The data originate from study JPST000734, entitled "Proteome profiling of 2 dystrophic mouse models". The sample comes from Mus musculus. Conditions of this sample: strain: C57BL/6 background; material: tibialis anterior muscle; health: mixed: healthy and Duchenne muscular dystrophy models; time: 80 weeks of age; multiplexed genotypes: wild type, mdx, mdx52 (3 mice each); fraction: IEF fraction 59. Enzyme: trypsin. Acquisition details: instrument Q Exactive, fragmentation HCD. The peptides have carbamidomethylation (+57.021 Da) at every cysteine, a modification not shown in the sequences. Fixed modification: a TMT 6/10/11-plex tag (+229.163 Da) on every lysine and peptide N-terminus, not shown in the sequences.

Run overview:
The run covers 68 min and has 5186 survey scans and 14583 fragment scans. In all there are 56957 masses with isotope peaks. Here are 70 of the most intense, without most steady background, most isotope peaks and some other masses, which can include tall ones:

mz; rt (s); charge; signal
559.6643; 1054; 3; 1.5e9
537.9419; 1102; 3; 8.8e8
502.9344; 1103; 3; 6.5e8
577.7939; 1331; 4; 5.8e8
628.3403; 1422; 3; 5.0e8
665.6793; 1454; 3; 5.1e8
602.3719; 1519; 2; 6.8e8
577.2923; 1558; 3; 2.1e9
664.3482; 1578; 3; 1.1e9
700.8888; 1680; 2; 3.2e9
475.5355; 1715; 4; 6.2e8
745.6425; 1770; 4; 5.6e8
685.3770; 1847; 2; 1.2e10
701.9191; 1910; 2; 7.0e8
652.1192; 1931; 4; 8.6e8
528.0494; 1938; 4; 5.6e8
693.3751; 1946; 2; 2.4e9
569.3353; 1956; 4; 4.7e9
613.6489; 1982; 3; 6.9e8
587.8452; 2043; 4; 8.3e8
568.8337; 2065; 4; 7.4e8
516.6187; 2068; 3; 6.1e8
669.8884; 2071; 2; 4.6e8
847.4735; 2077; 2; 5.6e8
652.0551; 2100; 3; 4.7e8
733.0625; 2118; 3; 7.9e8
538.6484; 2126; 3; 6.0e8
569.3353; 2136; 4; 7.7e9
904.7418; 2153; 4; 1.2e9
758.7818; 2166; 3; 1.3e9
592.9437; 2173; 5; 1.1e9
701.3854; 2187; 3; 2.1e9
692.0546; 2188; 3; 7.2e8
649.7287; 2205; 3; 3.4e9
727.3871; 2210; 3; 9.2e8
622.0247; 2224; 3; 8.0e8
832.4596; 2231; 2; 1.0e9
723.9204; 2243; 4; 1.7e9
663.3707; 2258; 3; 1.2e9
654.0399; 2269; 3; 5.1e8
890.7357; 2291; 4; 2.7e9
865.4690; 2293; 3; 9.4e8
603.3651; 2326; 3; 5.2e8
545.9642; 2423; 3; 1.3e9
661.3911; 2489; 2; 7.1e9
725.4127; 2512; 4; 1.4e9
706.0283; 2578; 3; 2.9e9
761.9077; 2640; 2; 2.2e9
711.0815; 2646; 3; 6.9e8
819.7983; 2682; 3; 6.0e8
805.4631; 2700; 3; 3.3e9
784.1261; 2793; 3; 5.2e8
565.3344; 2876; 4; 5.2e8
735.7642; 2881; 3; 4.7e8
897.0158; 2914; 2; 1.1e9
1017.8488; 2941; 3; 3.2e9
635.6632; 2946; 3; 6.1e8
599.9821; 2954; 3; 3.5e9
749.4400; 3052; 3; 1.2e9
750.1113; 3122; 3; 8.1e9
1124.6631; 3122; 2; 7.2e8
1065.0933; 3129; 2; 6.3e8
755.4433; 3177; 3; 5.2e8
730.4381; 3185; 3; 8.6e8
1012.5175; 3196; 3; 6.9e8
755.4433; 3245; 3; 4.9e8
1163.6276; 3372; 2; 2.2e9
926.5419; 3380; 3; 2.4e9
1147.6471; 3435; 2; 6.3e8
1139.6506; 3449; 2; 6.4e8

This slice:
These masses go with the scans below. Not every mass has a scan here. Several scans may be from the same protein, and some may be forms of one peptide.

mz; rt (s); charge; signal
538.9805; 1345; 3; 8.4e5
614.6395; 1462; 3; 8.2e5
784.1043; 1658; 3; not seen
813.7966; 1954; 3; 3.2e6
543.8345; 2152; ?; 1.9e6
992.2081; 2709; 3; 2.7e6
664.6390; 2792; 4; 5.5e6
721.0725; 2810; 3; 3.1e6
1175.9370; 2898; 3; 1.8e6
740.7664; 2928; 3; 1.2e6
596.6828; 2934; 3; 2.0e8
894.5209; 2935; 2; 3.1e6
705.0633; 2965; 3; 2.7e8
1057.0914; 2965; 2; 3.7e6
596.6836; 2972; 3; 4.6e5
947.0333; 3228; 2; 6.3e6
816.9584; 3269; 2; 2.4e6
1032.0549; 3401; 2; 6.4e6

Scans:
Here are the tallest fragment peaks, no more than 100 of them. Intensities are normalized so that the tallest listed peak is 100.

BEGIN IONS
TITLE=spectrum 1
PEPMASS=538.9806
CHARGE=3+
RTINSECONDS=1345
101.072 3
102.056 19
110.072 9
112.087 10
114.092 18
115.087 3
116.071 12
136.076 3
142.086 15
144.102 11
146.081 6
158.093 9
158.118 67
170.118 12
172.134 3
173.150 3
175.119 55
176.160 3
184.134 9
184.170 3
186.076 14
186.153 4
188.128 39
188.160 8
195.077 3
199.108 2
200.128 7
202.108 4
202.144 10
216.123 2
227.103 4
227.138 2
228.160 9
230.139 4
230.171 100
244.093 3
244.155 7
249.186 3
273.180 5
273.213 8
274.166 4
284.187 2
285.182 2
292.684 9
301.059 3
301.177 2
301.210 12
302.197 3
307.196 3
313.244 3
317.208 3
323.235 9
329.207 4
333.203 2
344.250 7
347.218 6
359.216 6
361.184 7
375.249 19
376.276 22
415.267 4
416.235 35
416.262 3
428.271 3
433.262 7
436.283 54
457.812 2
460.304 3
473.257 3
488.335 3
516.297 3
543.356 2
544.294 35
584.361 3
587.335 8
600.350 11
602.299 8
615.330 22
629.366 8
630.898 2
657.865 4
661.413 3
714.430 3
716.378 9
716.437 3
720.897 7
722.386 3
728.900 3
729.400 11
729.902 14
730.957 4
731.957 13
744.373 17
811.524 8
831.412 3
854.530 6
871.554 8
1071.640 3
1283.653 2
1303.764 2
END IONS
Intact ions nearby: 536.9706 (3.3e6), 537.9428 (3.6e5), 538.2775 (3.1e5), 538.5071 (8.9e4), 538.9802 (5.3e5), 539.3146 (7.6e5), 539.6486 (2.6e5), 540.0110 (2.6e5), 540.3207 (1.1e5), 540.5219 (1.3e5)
Peptide call: ADQAEPEKLR
Assignment confidence: confident
Fragment annotation: 101.072 -> immonium Q | 102.056 -> immonium E | 112.087 -> immonium R-NH3 | 158.093 -> y1-NH3 | 175.119 -> y1 | 230.171 -> tag ion | 273.213 -> a1 | 301.210 -> b1 | 323.235 -> y3(2+) | 416.235 -> b2 | 436.283 -> y5(2+) | 516.297 -> a3 | 544.294 -> b3 | 584.361 -> PEK internal | 587.335 -> a4 | 600.350 -> y8(2+) | 615.330 -> b4 | 657.865 -> y9(2+) | 716.378 -> a5 | 744.373 -> b5 | 854.530 -> y5-NH3 | 871.554 -> y5 | 1071.640 -> y7

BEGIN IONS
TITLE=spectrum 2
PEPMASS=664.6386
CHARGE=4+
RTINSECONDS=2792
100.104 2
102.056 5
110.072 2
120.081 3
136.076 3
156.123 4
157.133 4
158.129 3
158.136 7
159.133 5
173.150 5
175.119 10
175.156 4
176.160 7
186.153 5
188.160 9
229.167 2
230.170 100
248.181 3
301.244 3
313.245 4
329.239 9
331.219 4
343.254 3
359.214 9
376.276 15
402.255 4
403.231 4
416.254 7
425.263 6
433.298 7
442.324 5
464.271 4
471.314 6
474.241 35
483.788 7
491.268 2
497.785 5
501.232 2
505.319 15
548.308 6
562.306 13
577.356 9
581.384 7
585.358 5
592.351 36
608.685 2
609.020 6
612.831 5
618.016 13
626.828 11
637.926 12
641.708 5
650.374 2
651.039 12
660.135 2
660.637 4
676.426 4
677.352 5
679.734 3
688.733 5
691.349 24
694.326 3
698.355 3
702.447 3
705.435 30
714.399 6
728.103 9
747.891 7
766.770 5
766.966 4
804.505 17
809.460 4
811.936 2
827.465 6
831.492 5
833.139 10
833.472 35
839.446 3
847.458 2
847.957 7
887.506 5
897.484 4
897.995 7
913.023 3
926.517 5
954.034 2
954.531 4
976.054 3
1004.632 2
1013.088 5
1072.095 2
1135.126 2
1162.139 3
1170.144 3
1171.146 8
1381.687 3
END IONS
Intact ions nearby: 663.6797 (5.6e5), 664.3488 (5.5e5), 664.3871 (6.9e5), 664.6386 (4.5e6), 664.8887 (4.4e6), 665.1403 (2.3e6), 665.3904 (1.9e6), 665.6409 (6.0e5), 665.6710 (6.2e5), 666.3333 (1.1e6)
Peptide call: EDKYEEEIKLLSDK
Assignment confidence: confident
Fragment annotation: 102.056 -> immonium E | 136.076 -> immonium Y | 230.170 -> tag ion | 331.219 -> a1 | 359.214 -> b1 | 376.276 -> y1 | 416.254 -> b3(2+) | 474.241 -> b2 | 497.785 -> b4(2+) | 562.306 -> b5(2+) | 581.384 -> y6(2+) | 609.020 -> y11(3+) | 618.016 -> b9(3+) | 626.828 -> b6(2+) | 637.926 -> y7(2+) | 650.374 -> KYE internal | 660.135 -> p-H2O(4+) | 691.349 -> b7(2+) | 702.447 -> y8(2+) | 728.103 -> y12(3+) | 747.891 -> b8(2+) | 766.966 -> y9(2+) | 804.505 -> y5 | 831.492 -> b3 | 913.023 -> y11(2+) | 926.517 -> b9(2+) | 1381.687 -> b7

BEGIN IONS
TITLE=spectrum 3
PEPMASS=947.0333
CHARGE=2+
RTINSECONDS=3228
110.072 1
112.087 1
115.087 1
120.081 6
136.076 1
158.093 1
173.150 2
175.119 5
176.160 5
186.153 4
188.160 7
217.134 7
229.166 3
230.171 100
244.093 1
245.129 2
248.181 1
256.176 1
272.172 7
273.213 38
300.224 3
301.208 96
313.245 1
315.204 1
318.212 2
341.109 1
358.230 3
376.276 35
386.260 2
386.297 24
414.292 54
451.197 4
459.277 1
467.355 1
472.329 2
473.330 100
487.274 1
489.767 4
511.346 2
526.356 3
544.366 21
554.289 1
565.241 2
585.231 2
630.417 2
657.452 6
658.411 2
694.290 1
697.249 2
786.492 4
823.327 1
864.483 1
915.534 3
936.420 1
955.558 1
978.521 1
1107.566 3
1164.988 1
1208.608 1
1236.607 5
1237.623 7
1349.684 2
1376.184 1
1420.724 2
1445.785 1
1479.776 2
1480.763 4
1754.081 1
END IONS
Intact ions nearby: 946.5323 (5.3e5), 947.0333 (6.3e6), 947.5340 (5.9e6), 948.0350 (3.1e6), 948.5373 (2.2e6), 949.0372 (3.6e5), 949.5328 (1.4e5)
Peptide call: DLASHPEQELAPK
Assignment confidence: unlikely
Alternatives: DLASHPQEELAPK - unlikely
Fragment annotation (best match): 110.072 -> immonium H | 230.171 -> tag ion | 376.276 -> y1 | 451.197 -> SHPE internal | 473.330 -> y2 | 526.356 -> y3-H2O | 544.366 -> y3 | 554.289 -> b8(2+) | 657.452 -> y4 | 786.492 -> y5 | 1107.566 -> b8 | 1208.608 -> a9 | 1236.607 -> b9 | 1349.684 -> b10 | 1420.724 -> b11

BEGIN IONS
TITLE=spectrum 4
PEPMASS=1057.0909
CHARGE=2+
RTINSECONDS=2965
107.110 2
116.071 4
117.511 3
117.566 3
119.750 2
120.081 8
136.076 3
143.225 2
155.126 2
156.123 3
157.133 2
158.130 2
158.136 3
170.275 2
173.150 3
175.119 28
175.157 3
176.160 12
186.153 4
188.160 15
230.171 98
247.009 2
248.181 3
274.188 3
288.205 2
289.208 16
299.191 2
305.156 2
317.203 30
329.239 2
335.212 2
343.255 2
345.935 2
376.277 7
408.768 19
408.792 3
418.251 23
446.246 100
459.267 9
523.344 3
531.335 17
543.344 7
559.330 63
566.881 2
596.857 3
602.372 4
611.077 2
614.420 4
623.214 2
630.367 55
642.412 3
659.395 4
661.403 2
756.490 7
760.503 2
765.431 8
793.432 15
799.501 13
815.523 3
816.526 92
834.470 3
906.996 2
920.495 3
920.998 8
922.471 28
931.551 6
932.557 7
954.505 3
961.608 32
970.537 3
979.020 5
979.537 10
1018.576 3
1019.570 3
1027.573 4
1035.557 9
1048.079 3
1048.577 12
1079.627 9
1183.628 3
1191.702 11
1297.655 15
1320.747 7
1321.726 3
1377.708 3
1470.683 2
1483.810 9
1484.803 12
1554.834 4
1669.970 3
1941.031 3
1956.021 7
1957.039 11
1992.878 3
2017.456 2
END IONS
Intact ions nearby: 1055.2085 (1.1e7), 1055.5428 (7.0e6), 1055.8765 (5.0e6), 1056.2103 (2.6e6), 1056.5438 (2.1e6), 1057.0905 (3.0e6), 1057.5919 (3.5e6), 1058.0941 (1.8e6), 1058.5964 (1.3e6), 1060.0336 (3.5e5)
Peptide call: SELAYEIFDKGQVR
Assignment confidence: confident
Fragment annotation: 120.081 -> immonium F | 136.076 -> immonium Y | 175.119 -> y1 | 230.171 -> tag ion | 274.188 -> y2 | 289.208 -> a1 | 317.203 -> b1 | 418.251 -> a2 | 446.246 -> b2 | 459.267 -> y4 | 531.335 -> a3 | 543.344 -> KGQ internal | 559.330 -> b3 | 602.372 -> a4 | 630.367 -> b4 | 642.412 -> KGQV internal | 765.431 -> a5 | 793.432 -> b5 | 799.501 -> y5-NH3 | 816.526 -> y5 | 834.470 -> y12(2+) | 920.495 -> b12(2+) | 922.471 -> b6 | 931.551 -> y6 | 932.557 -> y6 13C | 1035.557 -> b7 | 1048.079 -> p-H2O(2+) | 1048.577 -> p-NH3(2+) | 1191.702 -> y8 | 1297.655 -> b9 | 1320.747 -> y9 | 1483.810 -> y10 | 1484.803 -> y10 13C

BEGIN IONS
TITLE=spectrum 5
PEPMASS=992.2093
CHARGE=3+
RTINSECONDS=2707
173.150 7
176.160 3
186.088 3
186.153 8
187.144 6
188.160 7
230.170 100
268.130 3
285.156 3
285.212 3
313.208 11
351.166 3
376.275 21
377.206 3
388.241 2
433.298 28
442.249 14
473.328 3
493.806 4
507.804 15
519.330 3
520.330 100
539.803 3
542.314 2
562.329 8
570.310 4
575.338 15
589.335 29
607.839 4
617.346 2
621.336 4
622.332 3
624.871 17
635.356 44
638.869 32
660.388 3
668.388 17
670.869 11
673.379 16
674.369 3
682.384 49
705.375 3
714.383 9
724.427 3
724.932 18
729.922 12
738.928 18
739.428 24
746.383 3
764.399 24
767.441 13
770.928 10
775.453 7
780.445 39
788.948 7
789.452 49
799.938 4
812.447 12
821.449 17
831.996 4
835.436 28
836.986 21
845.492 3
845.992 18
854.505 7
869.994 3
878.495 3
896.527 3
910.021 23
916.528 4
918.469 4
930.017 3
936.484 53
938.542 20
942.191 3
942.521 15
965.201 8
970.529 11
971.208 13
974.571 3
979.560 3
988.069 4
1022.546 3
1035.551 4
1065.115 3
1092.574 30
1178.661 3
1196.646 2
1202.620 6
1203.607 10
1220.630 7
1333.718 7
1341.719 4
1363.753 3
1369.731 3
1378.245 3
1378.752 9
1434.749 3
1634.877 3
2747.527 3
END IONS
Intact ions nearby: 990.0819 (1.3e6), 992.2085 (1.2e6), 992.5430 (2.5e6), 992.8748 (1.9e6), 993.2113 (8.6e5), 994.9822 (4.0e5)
Peptide call: M[Oxidation]EQSKYVSLTIQGVTAEDSGK
Assignment confidence: confident
Fragment annotation: 230.170 -> tag ion | 285.156 -> QGV internal | 376.275 -> y1 | 377.206 -> b1 | 433.298 -> y2 | 442.249 -> b2-CH4SO | 520.330 -> y3 | 539.803 -> b5(2+) | 570.310 -> b3-CH4SO | 617.346 -> y4-H2O | 621.336 -> b6(2+) | 635.356 -> y4 | 670.869 -> b7(2+) | 705.375 -> b8-H2O(2+) | 714.383 -> b8(2+) | 746.383 -> y5-H2O | 764.399 -> y5 | 770.928 -> b9(2+) | 812.447 -> b10-H2O(2+) | 821.449 -> b10(2+) | 835.436 -> y6 | 918.469 -> y7-H2O | 936.484 -> y7 | 970.529 -> b13(2+) | 1035.551 -> y8 | 1092.574 -> y9 | 1202.620 -> y10-H2O | 1203.607 -> y10-NH3 | 1220.630 -> y10 | 1333.718 -> y11 | 1634.877 -> y14

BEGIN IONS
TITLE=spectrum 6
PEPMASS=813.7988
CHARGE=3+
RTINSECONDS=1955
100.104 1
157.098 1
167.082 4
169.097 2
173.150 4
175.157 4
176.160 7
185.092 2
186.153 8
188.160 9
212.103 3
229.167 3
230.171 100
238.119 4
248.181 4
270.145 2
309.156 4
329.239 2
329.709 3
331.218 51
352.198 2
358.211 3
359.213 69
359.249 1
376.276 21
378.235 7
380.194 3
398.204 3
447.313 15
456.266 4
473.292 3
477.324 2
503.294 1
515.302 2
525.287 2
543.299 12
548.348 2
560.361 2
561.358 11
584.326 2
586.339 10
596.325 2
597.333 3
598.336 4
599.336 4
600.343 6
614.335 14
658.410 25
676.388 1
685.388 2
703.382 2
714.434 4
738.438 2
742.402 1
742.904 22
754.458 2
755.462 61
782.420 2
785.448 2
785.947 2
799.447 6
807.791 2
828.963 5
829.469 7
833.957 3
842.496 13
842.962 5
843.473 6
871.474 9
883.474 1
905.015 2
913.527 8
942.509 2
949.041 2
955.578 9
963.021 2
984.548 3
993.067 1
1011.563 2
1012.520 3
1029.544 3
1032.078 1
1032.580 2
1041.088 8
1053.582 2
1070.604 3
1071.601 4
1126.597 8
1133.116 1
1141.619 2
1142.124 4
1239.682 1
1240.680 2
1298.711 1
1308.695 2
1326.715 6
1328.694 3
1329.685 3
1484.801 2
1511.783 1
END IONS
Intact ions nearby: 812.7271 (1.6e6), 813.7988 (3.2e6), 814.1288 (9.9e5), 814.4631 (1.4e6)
Peptide call: EPSAPATEKDLSPPNAK
Assignment confidence: confident
Fragment annotation: 157.098 -> PS-CO internal | 167.082 -> PS-H2O internal | 169.097 -> AP internal | 185.092 -> PS internal | 212.103 -> PN internal | 230.171 -> tag ion | 270.145 -> PAT internal | 309.156 -> PPN internal | 329.709 -> y4(2+) | 331.218 -> a1 | 359.213 -> b1 | 359.249 -> y1-NH3 | 376.276 -> y1 | 378.235 -> y5(2+) | 380.194 -> PPNA internal | 447.313 -> y2 | 456.266 -> b2 | 473.292 -> KD internal | 515.302 -> a3 | 525.287 -> b3-H2O | 543.299 -> b3 | 561.358 -> y3 | 586.339 -> a4 | 596.325 -> b4-H2O | 614.335 -> b4 | 658.410 -> y4 | 676.388 -> b9-H2O(2+) | 685.388 -> b9(2+) | 703.382 -> TEKD internal | 714.434 -> y9(2+) | 738.438 -> y5-NH3 | 742.904 -> b10(2+) | 755.462 -> y5 | 782.420 -> b6 | 799.447 -> b11(2+) | 807.791 -> p-H2O(3+) | 833.957 -> b12-H2O(2+) | 842.496 -> y6 | 842.962 -> b12(2+) | 871.474 -> PATEKD internal | 883.474 -> b7 | 905.015 -> y13-NH3(2+) | 913.527 -> y13(2+) | 949.041 -> y14(2+) | 955.578 -> y7 | 1012.520 -> b8 | 1032.078 -> y16-H2O(2+) | 1032.580 -> y16-NH3(2+) | 1041.088 -> y16(2+) | 1053.582 -> y8-NH3 | 1070.604 -> y8 | 1071.601 -> y8 13C | 1484.801 -> b10

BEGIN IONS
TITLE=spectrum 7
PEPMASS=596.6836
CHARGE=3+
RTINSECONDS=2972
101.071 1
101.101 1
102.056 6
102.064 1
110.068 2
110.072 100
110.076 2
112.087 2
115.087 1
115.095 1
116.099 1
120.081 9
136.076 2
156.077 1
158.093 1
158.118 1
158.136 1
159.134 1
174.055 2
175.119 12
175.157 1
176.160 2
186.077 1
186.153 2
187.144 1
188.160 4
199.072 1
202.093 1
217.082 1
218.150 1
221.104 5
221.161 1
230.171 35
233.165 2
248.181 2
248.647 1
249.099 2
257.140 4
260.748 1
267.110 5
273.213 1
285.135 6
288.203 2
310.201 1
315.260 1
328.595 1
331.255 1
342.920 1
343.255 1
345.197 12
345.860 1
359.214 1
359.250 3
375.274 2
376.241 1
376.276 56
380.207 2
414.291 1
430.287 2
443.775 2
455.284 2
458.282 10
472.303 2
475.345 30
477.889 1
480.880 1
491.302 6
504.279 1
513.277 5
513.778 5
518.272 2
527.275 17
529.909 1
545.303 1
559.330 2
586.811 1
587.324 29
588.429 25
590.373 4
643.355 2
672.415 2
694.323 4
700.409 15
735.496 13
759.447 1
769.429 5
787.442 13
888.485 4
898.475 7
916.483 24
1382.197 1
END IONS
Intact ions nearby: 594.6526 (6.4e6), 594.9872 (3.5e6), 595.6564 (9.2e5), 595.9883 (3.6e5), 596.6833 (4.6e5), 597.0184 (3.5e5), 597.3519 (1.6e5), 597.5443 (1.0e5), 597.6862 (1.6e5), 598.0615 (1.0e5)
Peptide call: DIELSEHFLVK
Assignment confidence: confident
Fragment annotation: 102.056 -> immonium E | 110.072 -> immonium H | 120.081 -> immonium F | 199.072 -> SE-H2O internal | 217.082 -> SE internal | 230.171 -> tag ion | 249.099 -> EH-H2O internal | 257.140 -> HF-CO internal | 267.110 -> EH internal | 285.135 -> HF internal | 345.197 -> b1 | 359.250 -> y1-NH3 | 376.276 -> y1 | 430.287 -> a2 | 458.282 -> b2 | 475.345 -> y2 | 518.272 -> b7-H2O(2+) | 527.275 -> b7(2+) | 559.330 -> a3 | 587.324 -> b3 | 588.429 -> y3 | 672.415 -> a4 | 700.409 -> b4 | 735.496 -> y4 | 759.447 -> a5 | 769.429 -> b5-H2O | 787.442 -> b5 | 888.485 -> a6 | 898.475 -> b6-H2O | 916.483 -> b6

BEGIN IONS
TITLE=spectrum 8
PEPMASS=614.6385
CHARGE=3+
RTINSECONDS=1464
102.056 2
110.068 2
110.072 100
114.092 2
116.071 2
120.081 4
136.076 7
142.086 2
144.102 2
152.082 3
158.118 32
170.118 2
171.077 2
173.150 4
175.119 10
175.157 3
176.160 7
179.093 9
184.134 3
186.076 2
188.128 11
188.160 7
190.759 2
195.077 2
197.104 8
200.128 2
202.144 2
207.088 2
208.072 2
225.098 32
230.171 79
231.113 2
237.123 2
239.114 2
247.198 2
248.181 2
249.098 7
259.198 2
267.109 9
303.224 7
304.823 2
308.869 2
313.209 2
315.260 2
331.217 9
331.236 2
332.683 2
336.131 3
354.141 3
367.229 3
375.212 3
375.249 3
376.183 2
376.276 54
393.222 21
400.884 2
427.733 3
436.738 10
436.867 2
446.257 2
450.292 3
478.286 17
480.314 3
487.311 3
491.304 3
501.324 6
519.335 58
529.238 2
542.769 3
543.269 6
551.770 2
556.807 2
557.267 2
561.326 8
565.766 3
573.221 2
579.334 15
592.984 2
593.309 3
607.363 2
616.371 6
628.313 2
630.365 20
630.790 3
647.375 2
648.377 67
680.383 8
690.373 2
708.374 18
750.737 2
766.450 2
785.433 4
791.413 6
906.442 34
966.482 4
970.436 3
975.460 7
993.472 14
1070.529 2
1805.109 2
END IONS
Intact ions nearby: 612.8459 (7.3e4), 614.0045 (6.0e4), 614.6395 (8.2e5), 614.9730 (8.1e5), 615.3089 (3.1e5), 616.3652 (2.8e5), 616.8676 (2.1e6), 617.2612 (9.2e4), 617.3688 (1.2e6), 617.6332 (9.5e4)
Peptide call: TFTEM[Oxidation]DSHEE[Methyl]K
Assignment confidence: probable
Fragment annotation: 102.056 -> immonium E | 110.072 -> immonium H | 120.081 -> immonium F | 197.104 -> SH-CO internal | 207.088 -> SH-H2O internal | 225.098 -> SH internal | 230.171 -> tag ion | 239.114 -> HE-CO internal | 249.098 -> HE-H2O internal | 267.109 -> HE internal | 303.224 -> a1 | 331.217 -> b1 | 336.131 -> SHE-H2O internal | 354.141 -> SHE internal | 376.276 -> y1 | 393.222 -> y4(2+) | 427.733 -> y5-H2O(2+) | 436.738 -> y5(2+) | 450.292 -> a2 | 478.286 -> b2 | 501.324 -> y2-H2O | 519.335 -> y2 | 561.326 -> b3-H2O | 579.334 -> b3 | 593.309 -> p-CH4SO(3+) | 630.365 -> y3-H2O | 648.377 -> y3 | 680.383 -> a4 | 690.373 -> b4-H2O | 708.374 -> b4 | 785.433 -> y4 | 791.413 -> b5-CH4SO | 906.442 -> b6-CH4SO | 970.436 -> b6 | 993.472 -> b7-CH4SO | 1070.529 -> y7-CH4SO

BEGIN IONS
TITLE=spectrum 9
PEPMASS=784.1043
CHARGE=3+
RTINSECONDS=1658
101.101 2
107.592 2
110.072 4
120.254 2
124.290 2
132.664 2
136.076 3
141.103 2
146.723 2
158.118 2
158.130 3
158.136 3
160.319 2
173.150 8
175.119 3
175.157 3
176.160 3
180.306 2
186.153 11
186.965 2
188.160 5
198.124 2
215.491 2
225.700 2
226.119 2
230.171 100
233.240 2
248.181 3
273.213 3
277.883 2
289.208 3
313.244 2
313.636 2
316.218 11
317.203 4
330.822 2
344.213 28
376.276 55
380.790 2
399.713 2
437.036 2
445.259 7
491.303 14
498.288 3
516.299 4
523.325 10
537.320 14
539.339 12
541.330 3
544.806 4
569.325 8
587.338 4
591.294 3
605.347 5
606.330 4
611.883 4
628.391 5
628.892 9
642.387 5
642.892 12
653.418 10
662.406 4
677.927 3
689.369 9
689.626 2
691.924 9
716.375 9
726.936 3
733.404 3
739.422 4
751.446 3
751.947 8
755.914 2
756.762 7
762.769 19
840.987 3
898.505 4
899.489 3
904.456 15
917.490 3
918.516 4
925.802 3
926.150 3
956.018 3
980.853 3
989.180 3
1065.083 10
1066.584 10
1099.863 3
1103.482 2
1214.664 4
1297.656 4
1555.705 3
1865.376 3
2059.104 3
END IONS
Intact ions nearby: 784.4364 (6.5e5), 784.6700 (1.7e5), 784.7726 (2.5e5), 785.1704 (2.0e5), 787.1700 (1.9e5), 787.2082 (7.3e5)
Peptide call: SQAAEKPLVSQM[Oxidation]DDK
Assignment confidence: confident
Fragment annotation: 230.171 -> tag ion | 289.208 -> a1 | 317.203 -> b1 | 376.276 -> y1 | 445.259 -> b2 | 491.303 -> y2 | 498.288 -> b3-H2O | 516.299 -> b3 | 537.320 -> b6(2+) | 569.325 -> b4-H2O | 587.338 -> b4 | 606.330 -> y3 | 642.387 -> b8(2+) | 689.369 -> y4-CH4SO | 691.924 -> b9(2+) | 716.375 -> b5 | 726.936 -> b10-NH3(2+) | 762.769 -> p-CH4SO(3+) | 904.456 -> y6-CH4SO

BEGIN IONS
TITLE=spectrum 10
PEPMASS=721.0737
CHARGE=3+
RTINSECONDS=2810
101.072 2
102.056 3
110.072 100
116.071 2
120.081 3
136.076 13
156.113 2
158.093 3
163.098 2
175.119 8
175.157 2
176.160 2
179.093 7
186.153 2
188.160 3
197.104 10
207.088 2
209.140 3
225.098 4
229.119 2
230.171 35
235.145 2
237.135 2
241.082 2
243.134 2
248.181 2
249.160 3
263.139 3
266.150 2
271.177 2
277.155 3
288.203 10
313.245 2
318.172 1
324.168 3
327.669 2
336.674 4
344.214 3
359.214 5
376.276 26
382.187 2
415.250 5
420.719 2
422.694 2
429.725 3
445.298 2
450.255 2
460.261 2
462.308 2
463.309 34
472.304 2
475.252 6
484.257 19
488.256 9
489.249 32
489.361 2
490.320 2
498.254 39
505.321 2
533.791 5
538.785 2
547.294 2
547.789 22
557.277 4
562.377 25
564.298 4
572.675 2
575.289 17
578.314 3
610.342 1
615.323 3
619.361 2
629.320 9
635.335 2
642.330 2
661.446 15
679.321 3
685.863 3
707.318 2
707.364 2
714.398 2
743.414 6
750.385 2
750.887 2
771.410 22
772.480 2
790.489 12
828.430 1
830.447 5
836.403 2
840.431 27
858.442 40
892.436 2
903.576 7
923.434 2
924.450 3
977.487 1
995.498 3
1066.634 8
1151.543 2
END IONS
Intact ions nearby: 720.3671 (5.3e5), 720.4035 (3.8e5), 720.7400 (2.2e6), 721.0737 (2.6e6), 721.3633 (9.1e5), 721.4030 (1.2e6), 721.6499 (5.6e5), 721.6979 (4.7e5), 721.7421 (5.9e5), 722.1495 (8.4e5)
Peptide call: EESPVSHVYLEVVSK with an M+1 precursor
Assignment confidence: confident
Fragment annotation: 102.056 -> immonium E | 110.072 -> immonium H | 136.076 -> immonium Y | 197.104 -> SH-CO internal | 207.088 -> SH-H2O internal | 209.140 -> HV-CO internal | 225.098 -> SH internal | 229.119 -> EV internal | 230.171 -> tag ion | 235.145 -> VY-CO internal | 237.135 -> HV internal | 243.134 -> LE internal | 249.160 -> YL-CO internal | 263.139 -> VY internal | 277.155 -> YL internal | 324.168 -> VSH internal | 359.214 -> b1 | 376.276 -> y1 | 445.298 -> y2-H2O | 460.261 -> a2 | 463.309 -> y2 | 488.256 -> b2 | 489.249 -> b7-H2O(2+) | 498.254 -> b7(2+) | 538.785 -> b8-H2O(2+) | 547.294 -> a3 | 547.789 -> b8(2+) | 557.277 -> b3-H2O | 562.377 -> y3 | 575.289 -> b3 | 629.320 -> b9(2+) | 661.446 -> y4 | 685.863 -> b10(2+) | 743.414 -> a5 | 750.385 -> b11(2+) | 750.887 -> b11(2+) 13C | 771.410 -> b5 | 772.480 -> y5-H2O | 790.489 -> y5 | 830.447 -> a6 | 840.431 -> b6-H2O | 858.442 -> b6 | 903.576 -> y6 | 977.487 -> b7-H2O | 995.498 -> b7 | 1066.634 -> y7

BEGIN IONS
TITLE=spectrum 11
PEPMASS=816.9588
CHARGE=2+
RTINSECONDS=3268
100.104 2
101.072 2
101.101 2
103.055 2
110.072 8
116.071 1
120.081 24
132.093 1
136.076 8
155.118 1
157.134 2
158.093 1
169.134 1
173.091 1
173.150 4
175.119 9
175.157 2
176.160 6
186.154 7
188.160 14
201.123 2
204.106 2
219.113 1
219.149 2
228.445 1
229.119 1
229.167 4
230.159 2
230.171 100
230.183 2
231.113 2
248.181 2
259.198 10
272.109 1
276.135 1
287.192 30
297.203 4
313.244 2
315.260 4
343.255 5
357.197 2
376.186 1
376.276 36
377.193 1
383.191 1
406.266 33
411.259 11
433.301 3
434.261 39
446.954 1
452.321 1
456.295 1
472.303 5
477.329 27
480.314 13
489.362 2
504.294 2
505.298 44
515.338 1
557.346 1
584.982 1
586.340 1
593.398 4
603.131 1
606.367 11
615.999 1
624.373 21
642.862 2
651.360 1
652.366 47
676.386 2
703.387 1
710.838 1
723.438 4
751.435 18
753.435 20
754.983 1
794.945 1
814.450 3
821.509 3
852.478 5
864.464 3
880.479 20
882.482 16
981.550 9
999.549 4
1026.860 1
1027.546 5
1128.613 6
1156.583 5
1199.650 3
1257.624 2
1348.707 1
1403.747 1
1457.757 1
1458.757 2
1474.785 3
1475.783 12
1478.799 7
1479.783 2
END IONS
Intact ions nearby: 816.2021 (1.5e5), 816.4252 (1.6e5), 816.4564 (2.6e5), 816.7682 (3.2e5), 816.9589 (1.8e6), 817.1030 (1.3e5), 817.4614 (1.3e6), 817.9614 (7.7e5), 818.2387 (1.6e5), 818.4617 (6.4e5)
Peptide call: GFAFVEFETK
Assignment confidence: confident
Fragment annotation: 120.081 -> immonium F | 201.123 -> VE-CO internal | 219.113 -> FA internal | 229.119 -> VE internal | 230.171 -> tag ion | 259.198 -> a1 | 287.192 -> b1 | 376.186 -> FVE internal | 376.276 -> y1 | 406.266 -> a2 | 434.261 -> b2 | 477.329 -> y2 | 505.298 -> b3 | 606.367 -> y3 | 624.373 -> a4 | 652.366 -> b4 | 723.438 -> a5 | 751.435 -> b5 | 753.435 -> y4 | 852.478 -> a6 | 864.464 -> y5-H2O | 880.479 -> b6 | 882.482 -> y5 | 981.550 -> y6 | 999.549 -> a7 | 1027.546 -> b7 | 1128.613 -> y7 | 1156.583 -> b8 | 1199.650 -> y8

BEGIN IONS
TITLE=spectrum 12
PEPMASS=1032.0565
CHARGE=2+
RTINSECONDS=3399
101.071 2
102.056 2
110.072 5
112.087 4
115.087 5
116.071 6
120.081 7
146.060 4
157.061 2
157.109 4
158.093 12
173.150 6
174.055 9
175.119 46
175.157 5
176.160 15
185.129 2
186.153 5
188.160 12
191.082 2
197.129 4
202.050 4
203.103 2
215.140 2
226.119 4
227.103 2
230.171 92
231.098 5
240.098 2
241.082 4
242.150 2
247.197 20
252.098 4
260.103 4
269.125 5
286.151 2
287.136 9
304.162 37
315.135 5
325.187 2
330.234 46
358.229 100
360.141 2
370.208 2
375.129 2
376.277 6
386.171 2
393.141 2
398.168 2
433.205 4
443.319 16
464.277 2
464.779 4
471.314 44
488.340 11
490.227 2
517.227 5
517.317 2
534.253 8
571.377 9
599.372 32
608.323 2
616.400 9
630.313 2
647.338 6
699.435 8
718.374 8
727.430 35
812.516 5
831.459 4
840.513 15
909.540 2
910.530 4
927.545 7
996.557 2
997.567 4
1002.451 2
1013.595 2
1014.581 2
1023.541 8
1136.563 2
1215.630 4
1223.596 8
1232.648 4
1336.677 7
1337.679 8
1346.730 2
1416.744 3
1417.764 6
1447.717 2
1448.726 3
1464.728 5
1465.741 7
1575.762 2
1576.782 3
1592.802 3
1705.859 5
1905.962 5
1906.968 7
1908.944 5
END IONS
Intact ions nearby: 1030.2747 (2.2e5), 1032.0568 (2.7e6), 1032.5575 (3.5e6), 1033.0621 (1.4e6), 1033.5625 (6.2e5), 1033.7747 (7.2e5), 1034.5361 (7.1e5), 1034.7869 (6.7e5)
Peptide call: QLQQLSSW[Dioxidation]LALTEER
Assignment confidence: probable
Fragment annotation: 101.071 -> immonium Q | 102.056 -> immonium E | 112.087 -> immonium R-NH3 | 157.109 -> y1-H2O | 158.093 -> y1-NH3 | 175.119 -> y1 | 185.129 -> LA internal | 197.129 -> LT-H2O internal | 203.103 -> TE-CO internal | 215.140 -> LT internal | 230.171 -> tag ion | 231.098 -> TE internal | 242.150 -> LQ internal | 286.151 -> y2-H2O | 287.136 -> y2-NH3 | 304.162 -> y2 | 330.234 -> a1 | 358.229 -> b1 | 360.141 -> TEE internal | 370.208 -> LQQ internal | 375.129 -> SSW[Dioxidation]-H2O internal | 393.141 -> SSW[Dioxidation] internal | 433.205 -> y3 | 443.319 -> a2 | 471.314 -> b2 | 490.227 -> SW[Dioxidation]LA internal | 517.227 -> y4-NH3 | 534.253 -> y4 | 571.377 -> a3 | 599.372 -> b3 | 630.313 -> y5-NH3 | 647.338 -> y5 | 699.435 -> a4 | 718.374 -> y6 | 727.430 -> b4 | 812.516 -> a5 | 831.459 -> y7 | 840.513 -> b5 | 909.540 -> b6-H2O | 927.545 -> b6 | 1014.581 -> b7 | 1023.541 -> p-NH3(2+) | 1136.563 -> y9 | 1215.630 -> b8-NH3 | 1223.596 -> y10 | 1232.648 -> b8 | 1336.677 -> y11 | 1337.679 -> y11 13C | 1447.717 -> y12-NH3 | 1448.726 -> y12-NH3 13C | 1464.728 -> y12 | 1465.741 -> y12 13C | 1575.762 -> y13-NH3 | 1592.802 -> y13

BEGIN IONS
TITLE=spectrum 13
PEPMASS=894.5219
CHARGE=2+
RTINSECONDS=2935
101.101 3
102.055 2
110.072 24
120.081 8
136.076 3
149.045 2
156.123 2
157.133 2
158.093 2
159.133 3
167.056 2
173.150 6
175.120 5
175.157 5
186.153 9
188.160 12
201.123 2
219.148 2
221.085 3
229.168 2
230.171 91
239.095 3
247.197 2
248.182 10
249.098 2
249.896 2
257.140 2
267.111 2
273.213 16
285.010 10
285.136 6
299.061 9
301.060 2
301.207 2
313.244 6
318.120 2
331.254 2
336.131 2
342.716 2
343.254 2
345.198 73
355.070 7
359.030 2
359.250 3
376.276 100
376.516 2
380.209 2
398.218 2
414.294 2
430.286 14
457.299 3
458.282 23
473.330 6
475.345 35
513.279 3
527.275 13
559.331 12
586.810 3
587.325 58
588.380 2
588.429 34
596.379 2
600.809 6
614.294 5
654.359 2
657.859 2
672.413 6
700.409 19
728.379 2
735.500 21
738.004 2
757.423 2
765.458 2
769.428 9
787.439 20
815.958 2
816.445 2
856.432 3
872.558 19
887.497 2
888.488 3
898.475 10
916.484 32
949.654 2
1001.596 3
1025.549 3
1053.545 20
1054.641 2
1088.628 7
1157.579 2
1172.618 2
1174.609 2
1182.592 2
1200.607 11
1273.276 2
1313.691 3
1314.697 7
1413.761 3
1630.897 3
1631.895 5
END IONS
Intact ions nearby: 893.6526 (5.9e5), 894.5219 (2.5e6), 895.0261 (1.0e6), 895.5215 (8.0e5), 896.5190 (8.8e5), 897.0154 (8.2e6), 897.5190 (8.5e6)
The same neutral mass as scan 7, in a different charge state. The peaks in common include scan 7's b4, b5, b6, b7(2+), y1, y2, y3 and y4.
Peptide call: DIELSEHFLVK
Assignment confidence: confident
Fragment annotation: 102.055 -> immonium E | 110.072 -> immonium H | 120.081 -> immonium F | 201.123 -> LS internal | 230.171 -> tag ion | 249.098 -> EH-H2O internal | 257.140 -> HF-CO internal | 267.111 -> EH internal | 285.136 -> HF internal | 345.198 -> b1 | 359.250 -> y1-NH3 | 376.276 -> y1 | 398.218 -> HFL internal | 430.286 -> a2 | 458.282 -> b2 | 475.345 -> y2 | 527.275 -> b7(2+) | 559.331 -> a3 | 587.325 -> b3 | 588.429 -> y3 | 600.809 -> b8(2+) | 672.413 -> a4 | 700.409 -> b4 | 735.500 -> y4 | 769.428 -> b5-H2O | 787.439 -> b5 | 872.558 -> y5 | 888.488 -> a6 | 898.475 -> b6-H2O | 916.484 -> b6 | 1001.596 -> y6 | 1025.549 -> a7 | 1053.545 -> b7 | 1088.628 -> y7 | 1172.618 -> a8 | 1182.592 -> b8-H2O | 1200.607 -> b8 | 1313.691 -> b9

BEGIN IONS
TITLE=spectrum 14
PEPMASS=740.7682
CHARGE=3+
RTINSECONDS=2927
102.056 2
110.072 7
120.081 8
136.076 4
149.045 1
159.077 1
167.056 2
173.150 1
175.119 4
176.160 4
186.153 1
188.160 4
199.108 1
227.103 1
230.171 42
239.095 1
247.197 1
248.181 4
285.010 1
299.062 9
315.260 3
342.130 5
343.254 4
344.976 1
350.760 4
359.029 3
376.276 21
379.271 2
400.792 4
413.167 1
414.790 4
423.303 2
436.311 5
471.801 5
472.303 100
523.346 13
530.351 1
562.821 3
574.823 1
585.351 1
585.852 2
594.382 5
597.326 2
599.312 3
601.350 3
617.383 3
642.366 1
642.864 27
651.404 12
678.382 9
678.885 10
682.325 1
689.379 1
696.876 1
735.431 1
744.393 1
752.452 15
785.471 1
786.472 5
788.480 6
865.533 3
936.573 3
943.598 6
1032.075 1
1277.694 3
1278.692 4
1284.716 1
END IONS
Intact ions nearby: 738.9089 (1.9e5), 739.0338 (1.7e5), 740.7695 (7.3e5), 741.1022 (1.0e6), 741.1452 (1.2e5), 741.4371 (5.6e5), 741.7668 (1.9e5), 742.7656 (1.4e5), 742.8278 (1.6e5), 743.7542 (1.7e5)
Peptide call: LKGADPEDAITGAFK
Assignment confidence: likely
Fragment annotation: 102.056 -> immonium E | 120.081 -> immonium F | 159.077 -> TG internal | 199.108 -> PE-CO internal | 227.103 -> PE internal | 230.171 -> tag ion | 315.260 -> a1 | 342.130 -> DPE internal | 343.254 -> b1 | 350.760 -> b2(2+) | 376.276 -> y1 | 379.271 -> b3(2+) | 413.167 -> ADPE internal | 414.790 -> b4(2+) | 472.303 -> b5(2+) | 523.346 -> y2 | 585.351 -> b7(2+) | 585.852 -> b7(2+) 13C | 594.382 -> y3 | 601.350 -> KGAD internal | 642.864 -> b8(2+) | 651.404 -> y4 | 678.382 -> b9(2+) | 678.885 -> b9(2+) 13C | 735.431 -> y5-NH3 | 752.452 -> y5 | 865.533 -> y6 | 936.573 -> y7 | 943.598 -> b5 | 1277.694 -> y10 | 1278.692 -> y10 13C | 1284.716 -> b8

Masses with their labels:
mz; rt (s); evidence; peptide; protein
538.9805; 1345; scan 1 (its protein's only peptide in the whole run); ADQAEPEKLR; Slc30a1 (rests on one peptide)
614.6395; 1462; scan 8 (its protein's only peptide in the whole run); TFTEM[Oxidation]DSHEE[Methyl]K; Arcn1 (rests on one peptide)
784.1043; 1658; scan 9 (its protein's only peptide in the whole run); SQAAEKPLVSQM[Oxidation]DDK; Rexo4 (rests on one peptide)
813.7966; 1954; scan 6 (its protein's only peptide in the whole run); EPSAPATEKDLSPPNAK; Mylk2 (rests on one peptide)
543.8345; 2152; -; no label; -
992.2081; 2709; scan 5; M[Oxidation]EQSKYVSLTIQGVTAEDSGK; Myom2
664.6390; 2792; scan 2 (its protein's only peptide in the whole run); EDKYEEEIKLLSDK; Tpm4 (rests on one peptide)
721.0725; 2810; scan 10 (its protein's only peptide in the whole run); EESPVSHVYLEVVSK with an M+1 precursor; C5 (rests on one peptide)
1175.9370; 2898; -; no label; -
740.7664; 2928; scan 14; LKGADPEDAITGAFK (uncertain); -
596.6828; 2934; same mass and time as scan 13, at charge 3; DIELSEHFLVK; Myom2
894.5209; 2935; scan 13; DIELSEHFLVK; Myom2
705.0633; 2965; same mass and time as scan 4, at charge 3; SELAYEIFDKGQVR; Myom2
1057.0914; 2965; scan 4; SELAYEIFDKGQVR; Myom2
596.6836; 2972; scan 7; DIELSEHFLVK; Myom2
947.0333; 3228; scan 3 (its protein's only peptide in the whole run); DLASHPEQELAPK (only a guess); Slc38a10, if the peptide is right (rests on one peptide)
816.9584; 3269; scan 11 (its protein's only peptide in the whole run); GFAFVEFETK; Larp7 (rests on one peptide)
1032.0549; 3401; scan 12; QLQQLSSW[Dioxidation]LALTEER; Utrn

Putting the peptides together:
- Scans 4, 5, 7 and 13: 3 peptides of Myomesin 2 (Myom2, Q14BI5). These scans cover residues 1020-1033 and 1384-1415 of its 1463 residues.